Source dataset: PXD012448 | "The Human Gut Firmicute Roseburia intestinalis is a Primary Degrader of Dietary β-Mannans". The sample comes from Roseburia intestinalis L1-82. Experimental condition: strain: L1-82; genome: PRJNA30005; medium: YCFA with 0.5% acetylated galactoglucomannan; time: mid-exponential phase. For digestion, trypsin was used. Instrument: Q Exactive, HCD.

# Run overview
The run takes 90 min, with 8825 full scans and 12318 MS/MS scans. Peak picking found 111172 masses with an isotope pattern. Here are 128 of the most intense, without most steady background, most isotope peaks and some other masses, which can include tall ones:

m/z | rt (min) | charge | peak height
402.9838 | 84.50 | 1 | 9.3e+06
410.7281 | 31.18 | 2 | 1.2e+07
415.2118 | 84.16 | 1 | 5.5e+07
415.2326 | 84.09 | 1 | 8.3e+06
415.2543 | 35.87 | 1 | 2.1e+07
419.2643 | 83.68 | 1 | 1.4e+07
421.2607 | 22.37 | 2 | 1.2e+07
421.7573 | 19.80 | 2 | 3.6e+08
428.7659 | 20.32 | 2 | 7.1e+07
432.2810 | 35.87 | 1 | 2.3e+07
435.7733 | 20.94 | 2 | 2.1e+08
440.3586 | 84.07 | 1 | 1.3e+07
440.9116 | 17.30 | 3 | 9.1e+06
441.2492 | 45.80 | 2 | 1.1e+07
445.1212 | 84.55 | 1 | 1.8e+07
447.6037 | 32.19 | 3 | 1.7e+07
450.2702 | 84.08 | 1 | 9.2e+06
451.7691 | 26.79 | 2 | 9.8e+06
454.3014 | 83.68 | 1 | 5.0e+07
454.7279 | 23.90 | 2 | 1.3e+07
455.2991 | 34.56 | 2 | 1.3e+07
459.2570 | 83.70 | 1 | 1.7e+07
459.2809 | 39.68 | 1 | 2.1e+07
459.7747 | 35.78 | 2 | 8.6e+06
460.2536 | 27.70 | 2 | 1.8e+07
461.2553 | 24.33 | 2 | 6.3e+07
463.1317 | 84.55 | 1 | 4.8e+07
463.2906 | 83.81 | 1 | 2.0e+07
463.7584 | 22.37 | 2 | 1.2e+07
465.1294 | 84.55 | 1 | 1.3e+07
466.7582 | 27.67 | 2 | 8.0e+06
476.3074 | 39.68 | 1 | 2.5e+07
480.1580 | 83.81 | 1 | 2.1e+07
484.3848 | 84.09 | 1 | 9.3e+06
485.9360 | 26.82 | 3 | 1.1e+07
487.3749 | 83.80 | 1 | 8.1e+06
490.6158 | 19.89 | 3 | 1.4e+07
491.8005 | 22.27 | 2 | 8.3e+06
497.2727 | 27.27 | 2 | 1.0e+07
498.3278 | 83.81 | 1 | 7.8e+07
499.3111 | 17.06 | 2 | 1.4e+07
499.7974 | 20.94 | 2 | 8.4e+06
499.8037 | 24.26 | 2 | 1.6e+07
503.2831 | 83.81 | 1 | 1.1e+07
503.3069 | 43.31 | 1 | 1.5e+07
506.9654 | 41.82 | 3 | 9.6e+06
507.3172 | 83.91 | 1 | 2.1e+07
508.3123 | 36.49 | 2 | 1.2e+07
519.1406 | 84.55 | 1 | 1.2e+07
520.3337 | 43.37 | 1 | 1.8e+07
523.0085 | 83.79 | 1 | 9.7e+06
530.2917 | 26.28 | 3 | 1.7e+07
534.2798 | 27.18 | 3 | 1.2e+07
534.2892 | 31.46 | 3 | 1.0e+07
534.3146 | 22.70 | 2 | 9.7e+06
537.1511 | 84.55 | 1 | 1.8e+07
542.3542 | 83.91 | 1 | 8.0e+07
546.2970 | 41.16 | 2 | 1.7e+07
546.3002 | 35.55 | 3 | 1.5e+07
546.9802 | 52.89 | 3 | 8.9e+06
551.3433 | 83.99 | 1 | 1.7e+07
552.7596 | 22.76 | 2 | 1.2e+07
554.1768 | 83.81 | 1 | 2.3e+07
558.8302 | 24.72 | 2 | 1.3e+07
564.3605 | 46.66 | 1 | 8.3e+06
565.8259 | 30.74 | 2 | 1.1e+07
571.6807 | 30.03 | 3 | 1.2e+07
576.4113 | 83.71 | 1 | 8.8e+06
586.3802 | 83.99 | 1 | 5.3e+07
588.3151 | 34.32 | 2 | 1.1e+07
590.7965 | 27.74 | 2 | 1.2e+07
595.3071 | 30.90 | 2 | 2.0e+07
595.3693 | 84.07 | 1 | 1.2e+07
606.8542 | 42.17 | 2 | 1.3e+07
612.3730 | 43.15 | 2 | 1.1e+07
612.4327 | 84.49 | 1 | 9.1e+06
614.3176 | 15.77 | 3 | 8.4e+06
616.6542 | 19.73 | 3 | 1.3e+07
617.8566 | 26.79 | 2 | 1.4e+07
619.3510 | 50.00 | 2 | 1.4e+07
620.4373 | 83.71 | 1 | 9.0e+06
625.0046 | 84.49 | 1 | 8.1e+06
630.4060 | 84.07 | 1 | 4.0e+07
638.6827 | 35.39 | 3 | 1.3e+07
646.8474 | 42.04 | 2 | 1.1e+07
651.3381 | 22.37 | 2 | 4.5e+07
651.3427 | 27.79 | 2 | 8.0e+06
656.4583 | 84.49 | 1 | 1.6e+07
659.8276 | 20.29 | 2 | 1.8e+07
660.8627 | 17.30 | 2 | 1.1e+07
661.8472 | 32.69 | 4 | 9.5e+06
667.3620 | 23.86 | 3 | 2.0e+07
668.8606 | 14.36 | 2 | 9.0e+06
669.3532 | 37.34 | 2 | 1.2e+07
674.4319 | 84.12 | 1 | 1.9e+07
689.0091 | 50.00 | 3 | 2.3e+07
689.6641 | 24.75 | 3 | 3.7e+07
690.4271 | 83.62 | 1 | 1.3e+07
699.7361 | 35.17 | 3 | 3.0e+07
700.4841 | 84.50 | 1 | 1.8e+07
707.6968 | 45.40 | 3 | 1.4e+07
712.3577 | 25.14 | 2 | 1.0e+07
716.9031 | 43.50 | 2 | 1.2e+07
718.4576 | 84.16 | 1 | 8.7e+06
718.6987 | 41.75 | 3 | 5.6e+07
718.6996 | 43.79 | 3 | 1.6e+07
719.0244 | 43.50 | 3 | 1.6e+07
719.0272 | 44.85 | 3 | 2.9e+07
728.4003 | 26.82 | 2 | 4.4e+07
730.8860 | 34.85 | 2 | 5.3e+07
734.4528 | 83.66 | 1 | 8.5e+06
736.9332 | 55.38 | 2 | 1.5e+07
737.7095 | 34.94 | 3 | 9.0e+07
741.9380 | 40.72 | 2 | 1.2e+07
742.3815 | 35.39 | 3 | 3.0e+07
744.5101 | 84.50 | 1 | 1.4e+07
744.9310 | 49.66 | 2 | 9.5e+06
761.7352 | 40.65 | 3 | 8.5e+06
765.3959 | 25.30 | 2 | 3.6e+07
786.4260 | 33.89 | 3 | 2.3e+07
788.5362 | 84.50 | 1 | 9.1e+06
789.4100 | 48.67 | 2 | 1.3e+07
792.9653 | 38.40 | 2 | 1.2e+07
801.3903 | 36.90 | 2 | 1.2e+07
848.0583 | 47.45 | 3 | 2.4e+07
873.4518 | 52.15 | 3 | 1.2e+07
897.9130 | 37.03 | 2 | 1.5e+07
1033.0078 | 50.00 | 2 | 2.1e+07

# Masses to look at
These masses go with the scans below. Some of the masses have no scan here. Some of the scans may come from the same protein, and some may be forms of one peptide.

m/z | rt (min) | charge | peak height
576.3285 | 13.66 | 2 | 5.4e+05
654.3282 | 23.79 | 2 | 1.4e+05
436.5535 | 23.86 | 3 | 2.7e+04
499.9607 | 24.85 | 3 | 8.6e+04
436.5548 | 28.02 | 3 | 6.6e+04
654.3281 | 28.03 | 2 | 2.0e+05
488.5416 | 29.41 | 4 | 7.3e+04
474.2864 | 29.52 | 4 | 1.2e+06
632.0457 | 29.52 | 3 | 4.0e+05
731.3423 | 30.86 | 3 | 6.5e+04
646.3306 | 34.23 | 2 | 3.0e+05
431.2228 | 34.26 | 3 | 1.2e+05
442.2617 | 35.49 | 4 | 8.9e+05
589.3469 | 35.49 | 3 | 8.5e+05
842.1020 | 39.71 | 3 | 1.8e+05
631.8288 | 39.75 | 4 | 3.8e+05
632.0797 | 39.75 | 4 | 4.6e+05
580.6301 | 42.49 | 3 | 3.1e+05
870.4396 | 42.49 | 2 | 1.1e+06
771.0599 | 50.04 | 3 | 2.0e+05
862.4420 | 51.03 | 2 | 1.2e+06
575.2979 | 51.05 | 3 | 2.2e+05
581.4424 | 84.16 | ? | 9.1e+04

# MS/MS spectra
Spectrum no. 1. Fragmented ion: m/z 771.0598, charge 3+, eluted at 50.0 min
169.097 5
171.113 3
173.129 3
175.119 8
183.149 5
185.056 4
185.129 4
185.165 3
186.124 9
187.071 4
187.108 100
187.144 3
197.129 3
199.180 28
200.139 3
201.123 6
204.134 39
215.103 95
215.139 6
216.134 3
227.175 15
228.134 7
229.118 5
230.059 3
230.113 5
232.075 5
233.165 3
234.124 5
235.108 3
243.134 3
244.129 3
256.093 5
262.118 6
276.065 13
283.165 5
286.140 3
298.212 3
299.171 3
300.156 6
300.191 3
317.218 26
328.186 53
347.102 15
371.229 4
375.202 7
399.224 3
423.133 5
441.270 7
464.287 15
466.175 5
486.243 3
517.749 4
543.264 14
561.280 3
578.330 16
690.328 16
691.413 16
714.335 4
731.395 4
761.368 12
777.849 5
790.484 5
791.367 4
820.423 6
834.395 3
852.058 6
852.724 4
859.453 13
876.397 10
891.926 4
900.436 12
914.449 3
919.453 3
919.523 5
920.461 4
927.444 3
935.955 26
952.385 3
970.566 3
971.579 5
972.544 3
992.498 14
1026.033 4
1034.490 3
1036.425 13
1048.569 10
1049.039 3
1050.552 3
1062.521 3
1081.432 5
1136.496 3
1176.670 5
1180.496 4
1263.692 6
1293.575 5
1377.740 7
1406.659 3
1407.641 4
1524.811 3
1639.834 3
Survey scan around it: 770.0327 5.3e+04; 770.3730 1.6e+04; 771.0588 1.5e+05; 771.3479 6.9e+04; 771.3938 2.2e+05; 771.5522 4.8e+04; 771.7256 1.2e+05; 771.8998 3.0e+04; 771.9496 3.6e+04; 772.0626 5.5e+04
Candidate: DVIIAC(+57.02)DFNSKEEVINFLGK
Est. probability: 99%
Competing matches: n/a
Fragment matches: 187.108 [a2], 215.103 [b2], 328.186 [b3], 204.134 [y2], 199.180 [internal II-CO], 317.218 [y3], 935.955 [y16++], 578.330 [y5], 691.413 [y6], 464.287 [y4], 347.102 [internal AC(+57.02)D], 227.175 [internal II], 992.498 [y17++], 276.065 [internal C(+57.02)D], 900.436 [y15++], 1048.569 [y9], 186.124 [y2-H2O], 1377.740 [y12], 441.270 [b4], 375.202 [internal INF], 228.134 [internal IN], 1263.692 [y11], 201.123 [internal EV-CO], 262.118 [internal FN], 820.423 [y14++], 790.484 [y7], 1176.670 [y10], 232.075 [internal AC(+57.02)], 229.118 [internal EV], 919.523 [y8], 423.133 [internal C(+57.02)DF], 234.124 [internal FN-CO], 891.926 [y15-NH3++], 185.129 [internal IA], 1049.039 [y18++], 1524.811 [y13], 171.113 [internal LG], 200.139 [internal IN-CO], 216.134 [internal SK], 298.212 [internal IIA], 1639.834 [y14], 927.444 [y16-NH3++], 300.191 [a3]

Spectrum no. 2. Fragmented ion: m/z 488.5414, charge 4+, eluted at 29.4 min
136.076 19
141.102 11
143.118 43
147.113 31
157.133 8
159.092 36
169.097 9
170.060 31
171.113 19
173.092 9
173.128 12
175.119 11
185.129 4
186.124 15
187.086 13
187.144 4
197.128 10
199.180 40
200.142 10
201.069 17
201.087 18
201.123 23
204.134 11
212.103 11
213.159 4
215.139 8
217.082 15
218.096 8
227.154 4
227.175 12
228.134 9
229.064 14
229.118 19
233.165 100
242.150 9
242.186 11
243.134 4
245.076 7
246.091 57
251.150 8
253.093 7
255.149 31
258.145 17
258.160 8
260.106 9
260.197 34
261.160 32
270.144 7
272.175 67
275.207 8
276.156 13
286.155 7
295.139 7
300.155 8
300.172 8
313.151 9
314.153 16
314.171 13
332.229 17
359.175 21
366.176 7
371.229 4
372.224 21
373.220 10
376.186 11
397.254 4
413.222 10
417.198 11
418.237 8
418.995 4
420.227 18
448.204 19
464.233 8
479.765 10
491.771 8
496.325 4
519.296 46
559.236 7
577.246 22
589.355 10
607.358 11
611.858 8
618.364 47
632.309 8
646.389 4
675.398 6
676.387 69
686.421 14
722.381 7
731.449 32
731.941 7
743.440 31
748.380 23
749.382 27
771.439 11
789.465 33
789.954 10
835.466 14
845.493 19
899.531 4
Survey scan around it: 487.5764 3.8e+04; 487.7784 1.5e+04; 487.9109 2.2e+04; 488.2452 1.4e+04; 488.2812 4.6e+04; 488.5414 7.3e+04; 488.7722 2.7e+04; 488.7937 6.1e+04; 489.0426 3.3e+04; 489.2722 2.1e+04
Candidate: IFLDLKLHDIPNTVK(+57.02)K
Est. probability: 60%
Competing matches: IFLDLKLHDIPNTVKK(+57.02) - 10%
Fragment matches for the leading candidate: 233.165 [a2], 261.160 [b2], 743.440 [y6], 147.113 [y1], 372.224 [y6++], 332.229 [y2], 258.160 [y4-NH3++], 731.941 [y12++], 675.398 [y11++], 646.389 [y5]

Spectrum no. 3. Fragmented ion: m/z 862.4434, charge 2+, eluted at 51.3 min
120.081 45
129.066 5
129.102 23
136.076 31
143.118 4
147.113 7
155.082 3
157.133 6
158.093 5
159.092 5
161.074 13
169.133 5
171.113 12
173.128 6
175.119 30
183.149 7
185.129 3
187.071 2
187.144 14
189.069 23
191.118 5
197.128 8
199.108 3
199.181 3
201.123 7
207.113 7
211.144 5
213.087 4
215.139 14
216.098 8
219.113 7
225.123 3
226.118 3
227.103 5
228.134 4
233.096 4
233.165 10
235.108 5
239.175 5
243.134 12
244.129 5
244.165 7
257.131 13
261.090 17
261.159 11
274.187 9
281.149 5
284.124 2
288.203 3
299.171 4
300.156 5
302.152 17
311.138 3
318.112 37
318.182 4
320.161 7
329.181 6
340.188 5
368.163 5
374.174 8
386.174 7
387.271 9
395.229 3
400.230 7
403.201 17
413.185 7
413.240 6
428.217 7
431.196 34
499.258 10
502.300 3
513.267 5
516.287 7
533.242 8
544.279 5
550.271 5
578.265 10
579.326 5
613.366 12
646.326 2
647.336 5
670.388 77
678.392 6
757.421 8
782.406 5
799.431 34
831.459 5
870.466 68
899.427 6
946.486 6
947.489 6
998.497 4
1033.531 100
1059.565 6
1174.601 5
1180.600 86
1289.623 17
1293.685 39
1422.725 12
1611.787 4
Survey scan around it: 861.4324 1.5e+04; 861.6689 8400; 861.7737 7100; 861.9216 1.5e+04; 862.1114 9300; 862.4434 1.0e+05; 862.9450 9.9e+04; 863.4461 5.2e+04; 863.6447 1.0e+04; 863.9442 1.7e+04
Candidate: IGMELFYAEGPEIVR
Est. probability: 99%
Competing matches: n/a
Fragment matches: 1033.531 [y9], 1180.600 [y10], 670.388 [y6], 870.466 [y8], 120.081 [F immonium], 1293.685 [y11], 318.112 [internal GME], 799.431 [y7], 431.196 [b4], 136.076 [Y immonium], 175.119 [y1], 189.069 [internal GM], 302.152 [b3], 261.090 [internal ME], 403.201 [a4], 215.139 [internal EL-CO], 161.074 [internal GM-CO], 171.113 [b2], 613.366 [y5], 1422.725 [y12], 243.134 [internal EL], 261.159 [internal LF], 233.165 [internal LF-CO], 387.271 [y3], 274.187 [y2], 374.174 [internal MEL], 413.185 [b4-H2O], 516.287 [a5], 207.113 [internal YA-CO], 544.279 [b5], 235.108 [internal YA], 227.103 [internal PE], 782.406 [y7-NH3], 340.188 [internal PEI], 158.093 [y1-NH3], 143.118 [a2], 233.096 [internal ME-CO], 311.138 [internal FY], 225.123 [internal EL-H2O], 155.082 [internal GP], 199.108 [internal PE-CO], 284.124 [internal EGP], 187.071 [internal EG]

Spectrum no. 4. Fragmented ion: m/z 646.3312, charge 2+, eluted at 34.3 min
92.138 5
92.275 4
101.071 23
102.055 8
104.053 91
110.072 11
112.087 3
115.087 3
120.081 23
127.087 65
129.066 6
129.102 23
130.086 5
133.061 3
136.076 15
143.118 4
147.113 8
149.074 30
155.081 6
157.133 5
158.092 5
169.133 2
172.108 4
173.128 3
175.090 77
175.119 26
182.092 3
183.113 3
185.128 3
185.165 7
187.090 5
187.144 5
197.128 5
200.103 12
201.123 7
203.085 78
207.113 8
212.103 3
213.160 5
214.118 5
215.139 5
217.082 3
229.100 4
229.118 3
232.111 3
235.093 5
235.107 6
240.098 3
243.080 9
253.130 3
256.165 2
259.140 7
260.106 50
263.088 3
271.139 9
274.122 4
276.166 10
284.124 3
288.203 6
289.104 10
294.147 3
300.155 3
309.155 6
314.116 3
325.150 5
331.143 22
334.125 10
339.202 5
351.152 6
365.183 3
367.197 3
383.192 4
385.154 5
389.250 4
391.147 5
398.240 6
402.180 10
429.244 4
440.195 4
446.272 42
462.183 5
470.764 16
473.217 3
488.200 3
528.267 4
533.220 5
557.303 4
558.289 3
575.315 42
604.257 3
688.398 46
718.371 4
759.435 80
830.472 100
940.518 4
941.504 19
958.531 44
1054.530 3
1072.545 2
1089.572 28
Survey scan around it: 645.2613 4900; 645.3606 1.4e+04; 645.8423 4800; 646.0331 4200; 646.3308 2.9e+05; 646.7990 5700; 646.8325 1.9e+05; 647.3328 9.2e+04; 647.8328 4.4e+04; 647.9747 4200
Candidate: AMMQAAIEGLTR
Est. probability: 99%
Competing matches: n/a
Fragment matches: 830.472 [y8], 104.053 [M immonium], 759.435 [y7], 203.085 [b2], 175.090 [a2], 260.106 [internal MQ], 688.398 [y6], 958.531 [y9], 575.315 [y5], 446.272 [y4], 1089.572 [y10], 175.119 [y1], 101.071 [Q immonium], 331.143 [internal MQA], 941.504 [y9-NH3], 470.764 [y9-H2O++], 200.103 [internal QA], 276.166 [y2], 334.125 [b3], 402.180 [internal MQAA], 271.139 [internal QAA], 102.055 [E immonium], 259.140 [y2-NH3], 462.183 [b4], 391.147 [internal MMQ], 533.220 [b5], 215.139 [internal LT], 197.128 [internal LT-H2O], 235.093 [internal MM-CO], 157.133 [internal AI-CO], 187.144 [internal LT-CO], 158.092 [y1-NH3], 940.518 [y9-H2O], 172.108 [internal QA-CO], 557.303 [y5-H2O], 389.250 [y3], 429.244 [y4-NH3], 185.128 [internal AI], 300.155 [internal IEG], 232.111 [internal MQ-CO], 112.087 [R-NH3 immonium], 263.088 [internal MM], 604.257 [b6], 558.289 [y5-NH3], 256.165 [internal AAI], 1072.545 [y10-NH3]

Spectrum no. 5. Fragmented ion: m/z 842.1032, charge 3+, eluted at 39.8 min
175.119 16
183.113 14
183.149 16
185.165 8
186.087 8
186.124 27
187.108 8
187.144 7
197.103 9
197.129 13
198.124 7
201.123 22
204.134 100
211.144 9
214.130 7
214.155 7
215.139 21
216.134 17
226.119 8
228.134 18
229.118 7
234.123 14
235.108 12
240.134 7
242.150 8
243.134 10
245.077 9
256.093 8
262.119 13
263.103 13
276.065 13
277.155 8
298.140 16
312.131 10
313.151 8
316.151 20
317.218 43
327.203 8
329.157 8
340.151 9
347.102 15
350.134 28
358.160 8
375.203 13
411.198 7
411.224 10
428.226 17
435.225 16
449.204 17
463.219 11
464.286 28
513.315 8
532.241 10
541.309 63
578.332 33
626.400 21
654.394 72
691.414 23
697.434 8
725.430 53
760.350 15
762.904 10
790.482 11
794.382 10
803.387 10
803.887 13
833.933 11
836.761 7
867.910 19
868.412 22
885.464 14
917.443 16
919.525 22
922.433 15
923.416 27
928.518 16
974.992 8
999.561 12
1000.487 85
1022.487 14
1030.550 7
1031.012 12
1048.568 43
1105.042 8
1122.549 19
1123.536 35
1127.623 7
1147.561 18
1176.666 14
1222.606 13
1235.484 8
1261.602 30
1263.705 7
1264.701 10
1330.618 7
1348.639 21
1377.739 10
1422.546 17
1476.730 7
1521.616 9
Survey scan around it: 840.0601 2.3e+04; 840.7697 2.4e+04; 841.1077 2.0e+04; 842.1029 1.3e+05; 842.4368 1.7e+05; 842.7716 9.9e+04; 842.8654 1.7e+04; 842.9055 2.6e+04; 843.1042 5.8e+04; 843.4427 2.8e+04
Compared with scan 1, this peptide measures about 213.13 Da heavier. The peaks in common include scan 1's y5, y6, y7, y8, y9, y10, y11 and y12. Moved by the same mass: that scan's b2 to 428.226 (b4 here), b3 to 541.309 (b5 here), b4 to 654.394 (b6 here).
Candidate: GRDVIIAC(+57.02)DFNSKEEVINFLGK
Est. probability: 99%
Competing matches: n/a
Fragment matches: 204.134 [y2], 1000.487 [b9], 654.394 [b6], 541.309 [b5], 725.430 [b7], 1048.568 [y9], 317.218 [y3], 578.332 [y5], 1261.602 [b11], 464.286 [y4], 186.124 [y2-H2O], 691.414 [y6], 868.412 [b15++ 13C], 201.123 [internal EV-CO], 919.525 [y8], 626.400 [a6], 1348.639 [b12], 867.910 [b15++], 1147.561 [b10], 228.134 [internal IN], 216.134 [internal SK], 428.226 [b4], 917.443 [b16++], 347.102 [internal AC(+57.02)D], 885.464 [b8], 1176.666 [y10], 234.123 [internal FN-CO], 1022.487 [b18-NH3++], 263.103 [internal DF], 276.065 [internal C(+57.02)D], 375.203 [internal INF], 803.887 [b14++ 13C], 262.119 [internal FN], 1031.012 [b18++], 235.108 [internal DF-CO], 790.482 [y7], 803.387 [b14++], 762.904 [y13++], 1377.739 [y12], 312.131 [b3-NH3], 794.382 [b14-H2O++], 1264.701 [y11 13C], 197.103 [b2-NH3], 340.151 [internal EEV-H2O], 329.157 [b3], 513.315 [a5], 358.160 [internal EEV], 697.434 [a7], 187.108 [y2-NH3], 327.203 [internal VIN], 198.124 [internal SK-H2O], 411.198 [b4-NH3], 214.130 [b2], 229.118 [internal EV], 1030.550 [y9-H2O], 1330.618 [b12-H2O], 1476.730 [b13], 1263.705 [y11]

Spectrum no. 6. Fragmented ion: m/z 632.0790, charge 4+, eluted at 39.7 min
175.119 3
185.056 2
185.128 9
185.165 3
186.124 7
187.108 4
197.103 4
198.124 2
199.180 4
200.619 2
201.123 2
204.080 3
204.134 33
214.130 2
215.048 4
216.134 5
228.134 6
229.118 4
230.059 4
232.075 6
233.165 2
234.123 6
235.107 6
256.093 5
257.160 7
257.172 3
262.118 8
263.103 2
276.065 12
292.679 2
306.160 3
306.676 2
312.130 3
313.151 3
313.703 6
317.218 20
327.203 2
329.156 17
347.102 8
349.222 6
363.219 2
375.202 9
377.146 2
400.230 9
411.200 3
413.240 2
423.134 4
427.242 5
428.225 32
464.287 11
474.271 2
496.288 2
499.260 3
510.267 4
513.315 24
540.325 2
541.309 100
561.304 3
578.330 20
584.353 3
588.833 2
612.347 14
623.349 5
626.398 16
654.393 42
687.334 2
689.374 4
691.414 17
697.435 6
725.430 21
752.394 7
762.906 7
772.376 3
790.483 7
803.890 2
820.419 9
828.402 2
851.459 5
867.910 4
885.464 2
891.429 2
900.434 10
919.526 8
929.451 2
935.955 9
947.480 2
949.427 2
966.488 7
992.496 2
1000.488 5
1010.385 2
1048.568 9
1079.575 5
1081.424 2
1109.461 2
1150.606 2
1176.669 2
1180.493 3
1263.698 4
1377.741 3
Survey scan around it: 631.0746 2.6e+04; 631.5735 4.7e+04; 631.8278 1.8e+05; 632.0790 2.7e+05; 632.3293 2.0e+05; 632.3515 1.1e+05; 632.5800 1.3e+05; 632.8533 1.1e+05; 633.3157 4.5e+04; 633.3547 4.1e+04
Candidate: GRDVIIAC(+57.02)DFNSKEEVINFLGK at M+1
Est. probability: 99%
Competing matches: n/a
Fragment matches: 541.309 [b5], 654.393 [b6], 204.134 [y2], 428.225 [b4], 513.315 [a5], 725.430 [b7], 578.330 [y5], 317.218 [y3], 691.414 [y6], 329.156 [b3], 626.398 [a6], 276.065 [internal C(+57.02)D], 464.287 [y4], 900.434 [y15++], 935.955 [y16++], 185.128 [internal IA], 1048.568 [y9], 820.419 [y14++], 375.202 [internal INF], 400.230 [a4], 919.526 [y8], 347.102 [internal AC(+57.02)D], 262.118 [internal FN], 762.906 [y13++], 186.124 [y2-H2O], 790.483 [y7], 697.435 [a7], 228.134 [internal IN], 235.107 [internal DF-CO], 232.075 [internal AC(+57.02)], 234.123 [internal FN-CO], 623.349 [y11-H2O++], 216.134 [internal SK], 1000.488 [b9], 1263.698 [y11], 423.134 [internal C(+57.02)DF], 867.910 [b15++], 229.118 [internal EV], 689.374 [y12++], 187.108 [y2-NH3], 197.103 [b2-NH3], 204.080 [internal AC(+57.02)-CO], 1377.741 [y12], 411.200 [b4-NH3], 561.304 [y5-NH3], 312.130 [b3-NH3], 588.833 [y10++], 327.203 [internal VIN], 263.103 [internal DF], 1176.669 [y10], 201.123 [internal EV-CO], 474.271 [internal VINF], 891.429 [y15-H2O++], 214.130 [b2], 885.464 [b8], 363.219 [b7++], 377.146 [internal DFN], 198.124 [internal SK-H2O], 992.496 [y17++]

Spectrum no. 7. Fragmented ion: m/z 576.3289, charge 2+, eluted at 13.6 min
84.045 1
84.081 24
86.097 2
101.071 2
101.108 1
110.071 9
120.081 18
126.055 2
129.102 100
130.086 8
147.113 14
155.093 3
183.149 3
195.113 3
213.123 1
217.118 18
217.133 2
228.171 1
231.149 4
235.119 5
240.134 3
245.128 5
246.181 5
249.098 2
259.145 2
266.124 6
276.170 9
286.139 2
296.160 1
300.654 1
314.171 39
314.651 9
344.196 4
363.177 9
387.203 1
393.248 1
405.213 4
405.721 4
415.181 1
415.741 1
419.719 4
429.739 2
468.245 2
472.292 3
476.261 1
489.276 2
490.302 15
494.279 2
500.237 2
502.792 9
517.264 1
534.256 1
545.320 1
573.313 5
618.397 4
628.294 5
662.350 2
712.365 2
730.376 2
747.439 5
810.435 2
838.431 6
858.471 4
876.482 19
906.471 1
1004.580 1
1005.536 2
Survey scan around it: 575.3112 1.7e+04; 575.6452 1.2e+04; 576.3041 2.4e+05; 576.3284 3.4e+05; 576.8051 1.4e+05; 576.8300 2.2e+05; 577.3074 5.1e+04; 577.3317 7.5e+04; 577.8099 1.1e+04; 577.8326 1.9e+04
Candidate: FKEEKPFVK
Est. probability: 99%
Competing matches: n/a
Fragment matches: 129.102 [y1-H2O], 84.081 [K-NH3 immonium], 876.482 [y7], 120.081 [F immonium], 490.302 [y4], 147.113 [y1], 502.792 [y8++], 276.170 [b2], 130.086 [y1-NH3], 747.439 [y6], 246.181 [y2], 858.471 [y7-H2O], 618.397 [y5], 344.196 [internal PFV], 405.213 [b3], 472.292 [y4-H2O], 494.279 [y8-NH3++], 1005.536 [b8], 259.145 [b2-NH3], 662.350 [b5], 429.739 [y7-H2O++], 101.108 [K immonium], 1004.580 [y8], 906.471 [b7], 84.045 [E-H2O immonium], 534.256 [b4], 387.203 [b3-H2O], 228.171 [y2-H2O], 393.248 [y3]

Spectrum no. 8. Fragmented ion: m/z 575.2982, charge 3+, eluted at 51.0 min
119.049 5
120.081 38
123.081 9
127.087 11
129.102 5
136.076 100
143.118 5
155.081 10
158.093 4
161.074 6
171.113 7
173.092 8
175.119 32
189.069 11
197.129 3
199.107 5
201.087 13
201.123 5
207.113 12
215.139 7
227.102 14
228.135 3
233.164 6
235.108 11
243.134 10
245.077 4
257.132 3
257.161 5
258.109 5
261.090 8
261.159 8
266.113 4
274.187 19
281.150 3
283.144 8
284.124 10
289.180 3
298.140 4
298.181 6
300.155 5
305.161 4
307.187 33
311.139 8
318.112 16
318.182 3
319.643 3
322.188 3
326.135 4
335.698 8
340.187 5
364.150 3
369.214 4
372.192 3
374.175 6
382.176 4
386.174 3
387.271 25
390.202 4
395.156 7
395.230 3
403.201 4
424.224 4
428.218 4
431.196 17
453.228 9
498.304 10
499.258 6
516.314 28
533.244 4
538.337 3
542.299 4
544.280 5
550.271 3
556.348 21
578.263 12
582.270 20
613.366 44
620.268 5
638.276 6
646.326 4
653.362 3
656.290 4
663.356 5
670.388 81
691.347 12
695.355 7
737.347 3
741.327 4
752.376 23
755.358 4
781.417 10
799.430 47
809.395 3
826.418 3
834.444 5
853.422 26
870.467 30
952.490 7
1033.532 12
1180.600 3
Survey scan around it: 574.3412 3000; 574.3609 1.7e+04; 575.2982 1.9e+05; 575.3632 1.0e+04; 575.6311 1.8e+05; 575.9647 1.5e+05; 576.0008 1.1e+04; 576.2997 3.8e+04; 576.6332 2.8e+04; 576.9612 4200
The same neutral mass as scan 3, in a different charge state and at about the same time. Shared peaks include that scan's y2, y3, y5, y6, y7, y8, y9 and y10.
Candidate: IGMELFYAEGPEIVR
Est. probability: 99%
Competing matches: n/a
Fragment matches: 136.076 [Y immonium], 670.388 [y6], 799.430 [y7], 613.366 [y5], 120.081 [F immonium], 307.187 [y5++], 175.119 [y1], 870.467 [y8], 516.314 [y4], 387.271 [y3], 274.187 [y2], 431.196 [b4], 318.112 [internal GME], 227.102 [internal PE], 201.087 [internal AE], 691.347 [b6], 207.113 [internal YA-CO], 1033.532 [y9], 127.087 [internal GP-CO], 235.108 [internal YA], 189.069 [internal GM], 284.124 [internal EGP], 781.417 [y7-H2O], 243.134 [internal EL], 155.081 [internal GP], 498.304 [y4-H2O], 173.092 [internal AE-CO], 261.090 [internal ME], 283.144 [internal FY-CO], 335.698 [y6++], 311.139 [internal FY], 261.159 [internal LF], 215.139 [internal EL-CO], 171.113 [b2], 298.181 [y5-H2O++], 161.074 [internal GM-CO], 374.175 [internal MEL], 233.164 [internal LF-CO], 143.118 [a2], 199.107 [internal PE-CO], 663.356 [a6], 544.280 [b5], 258.109 [internal AEG], 340.187 [internal PEI], 257.161 [y2-NH3], 266.113 [internal EGP-H2O], 158.093 [y1-NH3], 403.201 [a4], 390.202 [internal ELF], 382.176 [internal FYA], 424.224 [internal LFY], 364.150 [internal YAE], 372.192 [internal ELF-H2O], 1180.600 [y10], 653.362 [y6-NH3]
Likely interfering peptide: EDVQTTVVTGIEMFR [z=3] - 245.077 [b2], 322.188 [y2], 453.228 [y3], 582.270 [y4], 695.355 [y5], 752.376 [y6], 853.422 [y7], 952.490 [y8]

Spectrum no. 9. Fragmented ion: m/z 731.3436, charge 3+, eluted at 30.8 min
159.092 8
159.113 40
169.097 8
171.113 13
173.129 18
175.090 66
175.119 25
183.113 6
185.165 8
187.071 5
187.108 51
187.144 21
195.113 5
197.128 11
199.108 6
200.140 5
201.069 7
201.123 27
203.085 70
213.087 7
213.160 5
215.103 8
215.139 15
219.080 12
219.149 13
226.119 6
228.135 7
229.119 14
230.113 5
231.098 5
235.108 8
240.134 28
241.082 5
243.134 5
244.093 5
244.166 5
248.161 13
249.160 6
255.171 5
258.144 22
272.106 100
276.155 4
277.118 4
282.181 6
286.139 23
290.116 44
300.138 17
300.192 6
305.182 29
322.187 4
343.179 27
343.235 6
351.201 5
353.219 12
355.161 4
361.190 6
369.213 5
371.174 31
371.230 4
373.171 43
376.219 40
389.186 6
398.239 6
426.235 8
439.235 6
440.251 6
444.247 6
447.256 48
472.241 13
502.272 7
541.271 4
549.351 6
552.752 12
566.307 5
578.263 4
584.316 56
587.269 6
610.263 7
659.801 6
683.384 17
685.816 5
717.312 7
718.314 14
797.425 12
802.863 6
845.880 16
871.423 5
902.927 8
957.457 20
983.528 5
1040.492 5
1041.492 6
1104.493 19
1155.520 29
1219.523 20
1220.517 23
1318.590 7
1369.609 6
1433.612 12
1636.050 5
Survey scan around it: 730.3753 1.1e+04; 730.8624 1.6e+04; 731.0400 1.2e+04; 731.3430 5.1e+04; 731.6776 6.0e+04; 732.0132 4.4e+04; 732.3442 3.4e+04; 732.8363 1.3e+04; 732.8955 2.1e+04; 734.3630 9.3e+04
Candidate: AMSVLSGLDVDM(+15.99)C(+57.02)NVHAAGTK
Est. probability: 99%
Competing matches: n/a
Fragment matches: 272.106 [b3-H2O], 203.085 [b2], 175.090 [a2], 584.316 [y6], 187.108 [internal SV], 447.256 [y5], 290.116 [b3], 373.171 [internal SGLD], 376.219 [y4], 159.113 [internal SV-CO], 371.174 [b4-H2O], 1155.520 [y11-CH4SO], 305.182 [y3], 240.134 [internal LSG-H2O], 201.123 [internal LS], 286.139 [internal GLD], 1220.517 [y11 13C], 258.144 [internal LSG], 957.457 [y9], 1219.523 [y11], 1104.493 [y10], 173.129 [internal LS-CO], 683.384 [y7], 845.880 [y16++], 229.119 [internal LD], 248.161 [y2], 171.113 [internal GL], 797.425 [y8], 1433.612 [y13], 552.752 [y10++], 219.080 [internal MS], 169.097 [internal SV-H2O], 185.165 [internal VL-CO], 215.103 [internal DV], 717.312 [y13++], 502.272 [b5], 610.263 [y11++], 1318.590 [y12], 201.069 [internal MS-H2O], 659.801 [y12++], 1369.609 [y13-CH4SO], 282.181 [internal SVL-H2O], 361.190 [a4], 300.192 [internal SVL], 1041.492 [y10-CH4SO 13C], 389.186 [b4], 183.113 [internal LS-H2O], 230.113 [internal AGT], 1040.492 [y10-CH4SO], 213.160 [internal VL], 566.307 [y6-H2O], 578.263 [y11-CH4SO++], 371.230 [internal LSGL]

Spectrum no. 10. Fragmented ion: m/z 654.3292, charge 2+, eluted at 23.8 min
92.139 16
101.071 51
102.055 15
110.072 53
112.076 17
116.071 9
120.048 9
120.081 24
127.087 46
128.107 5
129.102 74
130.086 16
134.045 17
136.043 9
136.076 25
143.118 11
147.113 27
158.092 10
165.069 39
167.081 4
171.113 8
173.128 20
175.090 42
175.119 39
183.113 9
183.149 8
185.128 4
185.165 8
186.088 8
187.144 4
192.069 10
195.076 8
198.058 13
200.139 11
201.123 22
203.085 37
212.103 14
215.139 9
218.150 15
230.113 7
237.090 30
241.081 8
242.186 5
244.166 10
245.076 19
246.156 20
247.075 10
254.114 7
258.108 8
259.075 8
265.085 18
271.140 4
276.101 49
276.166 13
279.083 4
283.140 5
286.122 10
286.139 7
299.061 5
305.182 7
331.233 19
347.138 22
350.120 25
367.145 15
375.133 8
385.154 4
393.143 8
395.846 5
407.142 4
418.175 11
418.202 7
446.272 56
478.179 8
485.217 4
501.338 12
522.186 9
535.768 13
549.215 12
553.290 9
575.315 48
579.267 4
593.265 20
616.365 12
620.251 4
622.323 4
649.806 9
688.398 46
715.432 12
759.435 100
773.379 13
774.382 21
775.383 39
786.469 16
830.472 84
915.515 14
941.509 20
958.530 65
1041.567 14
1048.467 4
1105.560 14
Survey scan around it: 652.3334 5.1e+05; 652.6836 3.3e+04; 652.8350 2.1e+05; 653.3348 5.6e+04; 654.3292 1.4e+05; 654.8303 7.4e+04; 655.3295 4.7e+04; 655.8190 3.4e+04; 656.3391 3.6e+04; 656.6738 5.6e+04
Relative to scan 4, the neutral mass is about 16.00 Da heavier. Recurring here: that scan's y1, y2, y4, y5, y6, y7, y8 and y9. Moved by the same mass: scan 4's b3 to 350.120, b4 to 478.179, b5 to 549.215, b6 to 620.251, y10 to 1105.560.
Candidate: AMM(+15.99)QAAIEGLTR
Est. probability: 99%
Competing matches: n/a
Fragment matches: 759.435 [y7], 830.472 [y8], 958.530 [y9], 446.272 [y4], 101.071 [Q immonium], 575.315 [y5], 688.398 [y6], 175.090 [a2], 175.119 [y1], 203.085 [b2], 350.120 [b3], 347.138 [internal M(+15.99)QA], 941.509 [y9-NH3], 102.055 [E immonium], 1105.560 [y10], 1041.567 [y10-CH4SO], 276.166 [y2], 549.215 [b5], 418.175 [internal M(+15.99)QAA], 158.092 [y1-NH3], 286.122 [b3-CH4SO], 553.290 [y10++], 478.179 [b4], 620.251 [b6], 622.323 [prec-CH4SO++], 485.217 [b5-CH4SO], 271.140 [internal QAA], 407.142 [internal MM(+15.99)Q]

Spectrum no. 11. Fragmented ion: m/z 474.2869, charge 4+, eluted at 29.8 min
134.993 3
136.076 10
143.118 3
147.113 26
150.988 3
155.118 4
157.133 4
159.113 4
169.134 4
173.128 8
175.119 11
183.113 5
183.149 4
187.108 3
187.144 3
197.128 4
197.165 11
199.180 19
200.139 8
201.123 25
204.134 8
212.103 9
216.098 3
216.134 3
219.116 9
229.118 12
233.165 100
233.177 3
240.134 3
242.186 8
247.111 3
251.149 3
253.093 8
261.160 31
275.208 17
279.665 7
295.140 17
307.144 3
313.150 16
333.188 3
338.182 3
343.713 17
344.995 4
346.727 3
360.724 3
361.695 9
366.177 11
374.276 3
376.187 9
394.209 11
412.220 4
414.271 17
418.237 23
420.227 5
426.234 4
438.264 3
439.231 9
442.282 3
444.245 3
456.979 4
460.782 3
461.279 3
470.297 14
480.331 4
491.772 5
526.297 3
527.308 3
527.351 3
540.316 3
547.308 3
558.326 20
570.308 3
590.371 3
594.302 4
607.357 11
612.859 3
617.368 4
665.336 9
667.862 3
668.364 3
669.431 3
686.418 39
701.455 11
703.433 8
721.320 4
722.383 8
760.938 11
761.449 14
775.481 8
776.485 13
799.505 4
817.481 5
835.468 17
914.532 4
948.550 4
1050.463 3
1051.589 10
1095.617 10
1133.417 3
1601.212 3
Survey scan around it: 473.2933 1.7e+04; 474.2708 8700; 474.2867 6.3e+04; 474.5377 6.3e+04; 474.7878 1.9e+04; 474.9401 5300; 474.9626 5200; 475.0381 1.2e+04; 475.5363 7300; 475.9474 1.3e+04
Candidate: IFLDLKLHDIPNTVKK
Est. probability: 99%
Competing matches: n/a
Fragment matches: 233.165 [a2], 686.418 [y6], 261.160 [b2], 147.113 [y1], 295.140 [internal PNT-H2O], 343.713 [y6++], 275.208 [y2], 313.150 [internal PNT], 470.297 [internal LDLK], 366.177 [internal LHD], 1051.589 [y9], 1095.617 [b9], 376.187 [internal FLD], 703.433 [y12++], 817.481 [y14++], 159.113 [y4+++], 799.505 [y7], 412.220 [internal PNTV], 914.532 [y8], 197.128 [y5+++], 426.234 [internal IPNT], 374.276 [y3], 540.316 [internal PNTVK], 526.297 [y9++]
Likely interfering peptide: SLHTLFGDELC(+57.02)K [z=3] - 201.123 [b2], 307.144 [y2], 338.182 [b3], 420.227 [y3], 439.231 [b4], 721.320 [y6]

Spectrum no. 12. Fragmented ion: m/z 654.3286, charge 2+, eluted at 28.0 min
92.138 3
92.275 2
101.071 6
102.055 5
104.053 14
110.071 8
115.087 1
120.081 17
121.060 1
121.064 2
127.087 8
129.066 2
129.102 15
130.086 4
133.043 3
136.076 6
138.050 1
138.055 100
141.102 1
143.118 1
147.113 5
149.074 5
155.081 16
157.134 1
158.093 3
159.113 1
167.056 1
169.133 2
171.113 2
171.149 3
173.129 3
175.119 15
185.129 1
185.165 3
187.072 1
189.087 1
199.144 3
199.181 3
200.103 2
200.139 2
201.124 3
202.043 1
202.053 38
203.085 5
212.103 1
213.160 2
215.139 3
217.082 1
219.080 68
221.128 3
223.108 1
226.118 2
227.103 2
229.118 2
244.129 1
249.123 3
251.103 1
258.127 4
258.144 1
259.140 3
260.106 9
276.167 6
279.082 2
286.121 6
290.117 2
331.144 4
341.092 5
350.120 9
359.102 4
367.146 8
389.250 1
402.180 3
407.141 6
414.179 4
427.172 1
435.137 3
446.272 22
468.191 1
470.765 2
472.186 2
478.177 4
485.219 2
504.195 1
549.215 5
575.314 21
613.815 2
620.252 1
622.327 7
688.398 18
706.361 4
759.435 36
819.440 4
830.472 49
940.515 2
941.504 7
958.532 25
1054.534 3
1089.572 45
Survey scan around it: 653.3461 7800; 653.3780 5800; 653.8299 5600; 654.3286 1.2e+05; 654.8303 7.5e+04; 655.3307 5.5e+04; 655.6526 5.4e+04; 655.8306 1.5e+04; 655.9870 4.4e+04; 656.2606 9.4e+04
Same precursor as scan 10, but 4 min later. A modification may sit on another residue here, which would move the fragments between the two sites. Recurring here: that scan's y1, y2, y4, y5, y6, y7, y8 and y9.
Candidate: AM(+15.99)MQAAIEGLTR
Est. probability: 99%
Competing matches: n/a
Fragment matches: 219.080 [b2], 830.472 [y8], 1089.572 [y10], 759.435 [y7], 958.532 [y9], 446.272 [y4], 575.314 [y5], 688.398 [y6], 155.081 [b2-CH4SO], 175.119 [y1], 104.053 [M immonium], 260.106 [internal MQ], 350.120 [b3], 622.327 [prec-CH4SO++], 941.504 [y9-NH3], 101.071 [Q immonium], 276.167 [y2], 407.141 [internal M(+15.99)MQ], 286.121 [b3-CH4SO], 102.055 [E immonium], 549.215 [b5], 478.177 [b4], 414.179 [b4-CH4SO], 331.144 [internal MQA], 259.140 [y2-NH3], 215.139 [internal LT], 402.180 [internal MQAA], 158.093 [y1-NH3], 200.103 [internal QA], 171.113 [internal GL], 940.515 [y9-H2O], 470.765 [y9-H2O++], 485.219 [b5-CH4SO], 279.082 [internal M(+15.99)M], 620.252 [b6], 389.250 [y3], 143.118 [internal GL-CO], 187.072 [internal EG], 157.134 [internal AI-CO], 185.129 [internal AI]

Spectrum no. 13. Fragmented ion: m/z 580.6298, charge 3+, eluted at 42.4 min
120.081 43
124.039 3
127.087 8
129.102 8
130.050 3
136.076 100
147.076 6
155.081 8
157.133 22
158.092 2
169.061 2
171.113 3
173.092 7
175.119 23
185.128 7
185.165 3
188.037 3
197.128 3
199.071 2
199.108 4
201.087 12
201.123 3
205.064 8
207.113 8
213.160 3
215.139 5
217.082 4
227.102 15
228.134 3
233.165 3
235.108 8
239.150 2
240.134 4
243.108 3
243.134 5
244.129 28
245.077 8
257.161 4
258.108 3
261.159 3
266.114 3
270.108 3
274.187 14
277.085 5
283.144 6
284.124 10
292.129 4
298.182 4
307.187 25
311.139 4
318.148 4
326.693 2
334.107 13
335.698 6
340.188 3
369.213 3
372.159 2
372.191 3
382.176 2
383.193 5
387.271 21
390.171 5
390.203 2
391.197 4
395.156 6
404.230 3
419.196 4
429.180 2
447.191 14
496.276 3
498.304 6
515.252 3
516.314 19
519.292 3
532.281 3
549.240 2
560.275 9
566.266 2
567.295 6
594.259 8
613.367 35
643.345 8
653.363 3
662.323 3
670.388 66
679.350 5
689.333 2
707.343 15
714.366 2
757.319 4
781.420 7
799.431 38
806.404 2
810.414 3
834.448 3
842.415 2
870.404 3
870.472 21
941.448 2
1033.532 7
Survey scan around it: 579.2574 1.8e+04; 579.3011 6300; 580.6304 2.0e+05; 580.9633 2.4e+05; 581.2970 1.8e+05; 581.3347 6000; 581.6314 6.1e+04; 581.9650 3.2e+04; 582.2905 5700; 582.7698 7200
Relative to scan 8, this peptide measures about 15.99 Da heavier. Shared peaks include that scan's y4, y5, y5++, y6, y6++, y7, y8 and y9. Shifted by that mass: that scan's b4 to 447.191, b5 to 560.275, b6 to 707.343.
Candidate: IGM(+15.99)ELFYAEGPEIVR
Est. probability: 99%
Competing matches: n/a
Fragment matches: 136.076 [Y immonium], 670.388 [y6], 120.081 [F immonium], 799.431 [y7], 613.367 [y5], 307.187 [y5++], 175.119 [y1], 870.472 [y8], 387.271 [y3], 516.314 [y4], 707.343 [b6], 227.102 [internal PE], 274.187 [y2], 447.191 [b4], 334.107 [internal GM(+15.99)E], 201.087 [internal AE], 284.124 [internal EGP], 560.275 [b5], 235.108 [internal YA], 207.113 [internal YA-CO], 205.064 [internal GM(+15.99)], 155.081 [internal GP], 127.087 [internal GP-CO], 643.345 [b6-CH4SO], 781.420 [y7-H2O], 173.092 [internal AE-CO], 1033.532 [y9], 283.144 [internal FY-CO], 335.698 [y6++], 498.304 [y4-H2O], 383.193 [b4-CH4SO], 277.085 [internal M(+15.99)E], 243.134 [internal EL], 215.139 [internal EL-CO], 390.171 [internal M(+15.99)EL], 679.350 [a6], 199.108 [internal PE-CO], 257.161 [y2-NH3], 298.182 [y5-H2O++], 318.148 [b3], 419.196 [a4], 311.139 [internal FY], 261.159 [internal LF], 870.404 [b7], 532.281 [a5], 340.188 [internal PEI], 653.363 [y6-NH3], 258.108 [internal AEG], 185.165 [internal IV-CO], 496.276 [b5-CH4SO], 213.160 [internal IV], 233.165 [internal LF-CO], 171.113 [b2], 372.191 [internal ELF-H2O], 266.114 [internal EGP-H2O], 689.333 [b6-H2O], 806.404 [b7-CH4SO], 372.159 [internal M(+15.99)EL-H2O], 382.176 [internal FYA], 429.180 [b4-H2O], 326.693 [y6-H2O++], 941.448 [b8], 390.203 [internal ELF], 842.415 [a7], 158.092 [y1-NH3]

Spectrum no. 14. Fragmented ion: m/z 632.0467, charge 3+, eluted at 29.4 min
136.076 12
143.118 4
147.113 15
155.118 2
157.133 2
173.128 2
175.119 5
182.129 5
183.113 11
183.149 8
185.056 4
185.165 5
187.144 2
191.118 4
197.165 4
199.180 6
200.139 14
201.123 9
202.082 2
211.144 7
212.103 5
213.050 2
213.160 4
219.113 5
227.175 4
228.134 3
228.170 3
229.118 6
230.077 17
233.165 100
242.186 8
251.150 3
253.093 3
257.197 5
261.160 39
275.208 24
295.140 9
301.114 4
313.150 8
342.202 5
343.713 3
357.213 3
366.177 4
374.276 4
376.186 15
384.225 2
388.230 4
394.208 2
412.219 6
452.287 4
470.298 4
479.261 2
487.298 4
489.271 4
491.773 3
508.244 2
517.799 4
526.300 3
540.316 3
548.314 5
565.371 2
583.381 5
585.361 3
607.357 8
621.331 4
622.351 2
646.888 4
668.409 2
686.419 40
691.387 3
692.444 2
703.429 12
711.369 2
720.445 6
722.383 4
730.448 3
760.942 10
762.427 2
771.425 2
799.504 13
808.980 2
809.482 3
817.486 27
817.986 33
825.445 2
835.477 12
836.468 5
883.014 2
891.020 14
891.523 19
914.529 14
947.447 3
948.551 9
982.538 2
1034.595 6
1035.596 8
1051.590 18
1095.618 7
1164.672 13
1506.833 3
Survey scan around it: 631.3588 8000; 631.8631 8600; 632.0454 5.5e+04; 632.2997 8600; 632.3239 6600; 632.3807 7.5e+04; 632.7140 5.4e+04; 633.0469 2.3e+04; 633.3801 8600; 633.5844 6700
The same neutral mass as scan 11, in a different charge state and at about the same time. Recurring here: that scan's y6, y6++, y7, y8, y9, y9++, y12++ and y14++.
Candidate: IFLDLKLHDIPNTVKK
Est. probability: 99%
Competing matches: n/a
Fragment matches: 233.165 [a2], 686.419 [y6], 261.160 [b2], 817.986 [y14++ 13C], 817.486 [y14++], 275.208 [y2], 891.523 [y15++ 13C], 1051.590 [y9], 376.186 [internal FLD], 147.113 [y1], 891.020 [y15++], 914.529 [y8], 799.504 [y7], 1164.672 [y10], 703.429 [y12++], 183.113 [internal TV-H2O], 201.123 [internal TV], 295.140 [internal PNT-H2O], 313.150 [internal PNT], 242.186 [internal LK], 183.149 [internal IP-CO], 211.144 [internal IP], 1095.618 [b9], 229.118 [internal LD], 412.219 [internal PNTV], 257.197 [y2-H2O], 548.314 [b9++], 212.103 [internal PN], 342.202 [internal LDL], 374.276 [y3], 489.271 [b4], 366.177 [internal LHD], 646.888 [y11++], 470.298 [internal LDLK], 540.316 [internal PNTVK], 357.213 [b6-NH3++], 730.448 [b6], 253.093 [internal HD], 251.150 [internal LH], 343.713 [y6++], 526.300 [y9++], 228.170 [internal VK], 479.261 [internal LHDI], 173.128 [internal TV-CO], 668.409 [y6-H2O]

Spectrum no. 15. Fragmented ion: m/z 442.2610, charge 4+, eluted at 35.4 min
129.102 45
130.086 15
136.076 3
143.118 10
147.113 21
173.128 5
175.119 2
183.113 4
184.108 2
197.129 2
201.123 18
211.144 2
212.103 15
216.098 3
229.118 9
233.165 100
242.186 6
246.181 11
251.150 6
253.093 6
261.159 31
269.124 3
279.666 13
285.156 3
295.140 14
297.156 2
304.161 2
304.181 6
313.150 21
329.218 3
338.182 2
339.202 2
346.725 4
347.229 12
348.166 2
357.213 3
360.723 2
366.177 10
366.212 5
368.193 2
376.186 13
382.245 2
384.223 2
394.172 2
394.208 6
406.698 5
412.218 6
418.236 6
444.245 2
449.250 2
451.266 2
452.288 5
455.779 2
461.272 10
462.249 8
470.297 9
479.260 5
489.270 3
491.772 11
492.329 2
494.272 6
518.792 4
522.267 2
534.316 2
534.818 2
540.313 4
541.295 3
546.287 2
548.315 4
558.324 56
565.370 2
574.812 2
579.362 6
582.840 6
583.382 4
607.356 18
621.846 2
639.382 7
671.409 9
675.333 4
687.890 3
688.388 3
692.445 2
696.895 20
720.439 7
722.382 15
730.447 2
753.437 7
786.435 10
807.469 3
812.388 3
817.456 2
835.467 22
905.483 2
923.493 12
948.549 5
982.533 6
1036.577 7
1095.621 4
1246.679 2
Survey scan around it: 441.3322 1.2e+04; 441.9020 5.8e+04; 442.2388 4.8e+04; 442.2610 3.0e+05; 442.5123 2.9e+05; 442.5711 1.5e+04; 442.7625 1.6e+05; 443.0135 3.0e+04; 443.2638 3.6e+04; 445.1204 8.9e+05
Relative to scan 14, the neutral mass is about 128.10 Da lighter. Shared peaks include scan 14's b2, b4, b6, b9, b9++ and y1. Moved by the same mass, divided by the ion's charge: that scan's y6 to 558.324 (y5 here), y6++ to 279.666 (y5++ here), y7 to 671.409 (y6 here), y8 to 786.435 (y7 here), y9 to 923.493 (y8 here).
Candidate: IFLDLKLHDIPNTVK
Est. probability: 99%
Competing matches: n/a
Fragment matches: 233.165 [a2], 558.324 [y5], 129.102 [y1-H2O], 261.159 [b2], 313.150 [internal PNT], 147.113 [y1], 696.895 [y12++], 201.123 [internal TV], 212.103 [internal PN], 130.086 [y1-NH3], 295.140 [internal PNT-H2O], 376.186 [internal FLD], 279.666 [y5++], 923.493 [y8], 347.229 [y3], 246.181 [y2], 461.272 [y4], 366.177 [internal LHD], 786.435 [y7], 470.297 [internal LDLK], 671.409 [y6], 229.118 [internal LD], 462.249 [y8++], 753.437 [y13++], 1036.577 [y9], 639.382 [y11++], 251.150 [internal LH], 494.272 [internal KLHD], 253.093 [internal HD], 582.840 [y10++], 412.218 [internal PNTV], 242.186 [internal LK], 173.128 [internal TV-CO], 479.260 [internal LHDI], 548.315 [b9++], 183.113 [internal TV-H2O], 518.792 [y9++], 540.313 [y5-H2O], 1095.621 [b9], 541.295 [y5-NH3], 688.388 [y12-NH3++], 489.270 [b4], 329.218 [y3-H2O], 216.098 [internal NT], 687.890 [y12-H2O++], 357.213 [b6-NH3++], 184.108 [internal PN-CO], 730.447 [b6], 444.245 [y4-NH3], 905.483 [y8-H2O], 211.144 [internal IP], 492.329 [internal LKLH]

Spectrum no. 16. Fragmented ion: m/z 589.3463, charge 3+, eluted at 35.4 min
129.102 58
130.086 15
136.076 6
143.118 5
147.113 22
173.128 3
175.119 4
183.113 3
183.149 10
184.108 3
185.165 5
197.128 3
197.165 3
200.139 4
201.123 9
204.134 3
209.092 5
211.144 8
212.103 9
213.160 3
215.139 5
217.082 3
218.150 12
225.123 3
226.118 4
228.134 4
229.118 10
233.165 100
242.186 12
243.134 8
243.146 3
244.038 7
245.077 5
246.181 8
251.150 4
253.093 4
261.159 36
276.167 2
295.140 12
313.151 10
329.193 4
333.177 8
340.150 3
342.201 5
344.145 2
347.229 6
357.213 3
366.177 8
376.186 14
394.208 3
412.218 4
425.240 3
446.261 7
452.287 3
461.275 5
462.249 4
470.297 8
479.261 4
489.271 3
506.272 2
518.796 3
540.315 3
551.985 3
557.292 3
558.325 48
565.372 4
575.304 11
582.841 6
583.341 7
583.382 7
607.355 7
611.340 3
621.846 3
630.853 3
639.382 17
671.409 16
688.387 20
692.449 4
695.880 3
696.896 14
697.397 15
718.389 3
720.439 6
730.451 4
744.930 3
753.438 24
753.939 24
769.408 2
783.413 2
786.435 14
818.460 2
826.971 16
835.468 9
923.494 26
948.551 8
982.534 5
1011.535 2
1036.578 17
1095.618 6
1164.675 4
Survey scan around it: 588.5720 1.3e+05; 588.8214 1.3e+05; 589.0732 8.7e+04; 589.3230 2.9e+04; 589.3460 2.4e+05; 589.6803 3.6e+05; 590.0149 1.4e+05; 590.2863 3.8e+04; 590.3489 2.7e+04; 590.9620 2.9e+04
The same neutral mass as scan 15, in a different charge state and at about the same time. Recurring here: scan 15's y8, y8++, y9, y9++, y10++, y11++, y12++ and y13++.
Candidate: IFLDLKLHDIPNTVK
Est. probability: 99%
Competing matches: n/a
Fragment matches: 233.165 [a2], 129.102 [y1-H2O], 558.325 [y5], 261.159 [b2], 923.494 [y8], 753.939 [y13++ 13C], 753.438 [y13++], 147.113 [y1], 688.387 [y12-NH3++], 1036.578 [y9], 639.382 [y11++], 671.409 [y6], 826.971 [y14++], 130.086 [y1-NH3], 697.397 [y12++ 13C], 696.896 [y12++], 376.186 [internal FLD], 786.435 [y7], 242.186 [internal LK], 295.140 [internal PNT-H2O], 313.151 [internal PNT], 229.118 [internal LD], 183.149 [internal IP-CO], 212.103 [internal PN], 201.123 [internal TV], 366.177 [internal LHD], 246.181 [y2], 470.297 [internal LDLK], 211.144 [internal IP], 583.341 [prec-H2O+++], 1095.618 [b9], 347.229 [y3], 582.841 [y10++], 461.275 [y4], 342.201 [internal LDL], 462.249 [y8++], 730.451 [b6], 253.093 [internal HD], 251.150 [internal LH], 479.261 [internal LHDI], 412.218 [internal PNTV], 1164.675 [y10], 489.271 [b4], 540.315 [y5-H2O], 744.930 [y13-NH3++], 518.796 [y9++], 173.128 [internal TV-CO], 184.108 [internal PN-CO], 183.113 [internal TV-H2O], 357.213 [b6-NH3++], 818.460 [y14-NH3++], 769.408 [y7-NH3]

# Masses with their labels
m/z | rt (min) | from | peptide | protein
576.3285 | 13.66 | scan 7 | FKEEKPFVK | pyrF
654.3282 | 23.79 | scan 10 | AMM(+15.99)QAAIEGLTR | pyrF
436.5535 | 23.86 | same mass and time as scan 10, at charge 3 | AMM(+15.99)QAAIEGLTR | pyrF
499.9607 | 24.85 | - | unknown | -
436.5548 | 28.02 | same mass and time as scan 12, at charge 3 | AM(+15.99)MQAAIEGLTR | pyrF
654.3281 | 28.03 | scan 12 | AM(+15.99)MQAAIEGLTR | pyrF
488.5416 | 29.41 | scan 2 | IFLDLKLHDIPNTVK(+57.02)K (uncertain) | pyrF, if the peptide is right
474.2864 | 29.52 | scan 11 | IFLDLKLHDIPNTVKK | pyrF
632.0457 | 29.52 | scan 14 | IFLDLKLHDIPNTVKK | pyrF
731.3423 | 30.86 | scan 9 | AMSVLSGLDVDM(+15.99)C(+57.02)NVHAAGTK | pyrF
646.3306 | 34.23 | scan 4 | AMMQAAIEGLTR | pyrF
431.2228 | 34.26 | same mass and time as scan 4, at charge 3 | AMMQAAIEGLTR | pyrF
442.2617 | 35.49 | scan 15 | IFLDLKLHDIPNTVK | pyrF
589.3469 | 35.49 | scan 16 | IFLDLKLHDIPNTVK | pyrF
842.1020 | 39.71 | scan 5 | GRDVIIAC(+57.02)DFNSKEEVINFLGK | pyrF
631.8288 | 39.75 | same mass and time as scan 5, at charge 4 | GRDVIIAC(+57.02)DFNSKEEVINFLGK | pyrF
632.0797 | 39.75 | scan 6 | GRDVIIAC(+57.02)DFNSKEEVINFLGK at M+1 | pyrF
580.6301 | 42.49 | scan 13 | IGM(+15.99)ELFYAEGPEIVR | pyrF
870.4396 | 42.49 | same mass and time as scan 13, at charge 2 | IGM(+15.99)ELFYAEGPEIVR | pyrF
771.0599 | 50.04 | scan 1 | DVIIAC(+57.02)DFNSKEEVINFLGK | pyrF
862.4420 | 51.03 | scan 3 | IGMELFYAEGPEIVR | pyrF
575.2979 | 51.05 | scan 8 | IGMELFYAEGPEIVR | pyrF
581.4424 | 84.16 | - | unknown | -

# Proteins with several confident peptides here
- Scans 1, 3, 4, 5, 6, 7, 8, 9, 10, 11, 12, 13, 14, 15 and 16: 8 peptides of Orotidine 5'-phosphate decarboxylase (pyrF, C7GD17). These scans cover residues 2-47 and 56-104 of its 232 residues. Scan 2 may belong here too.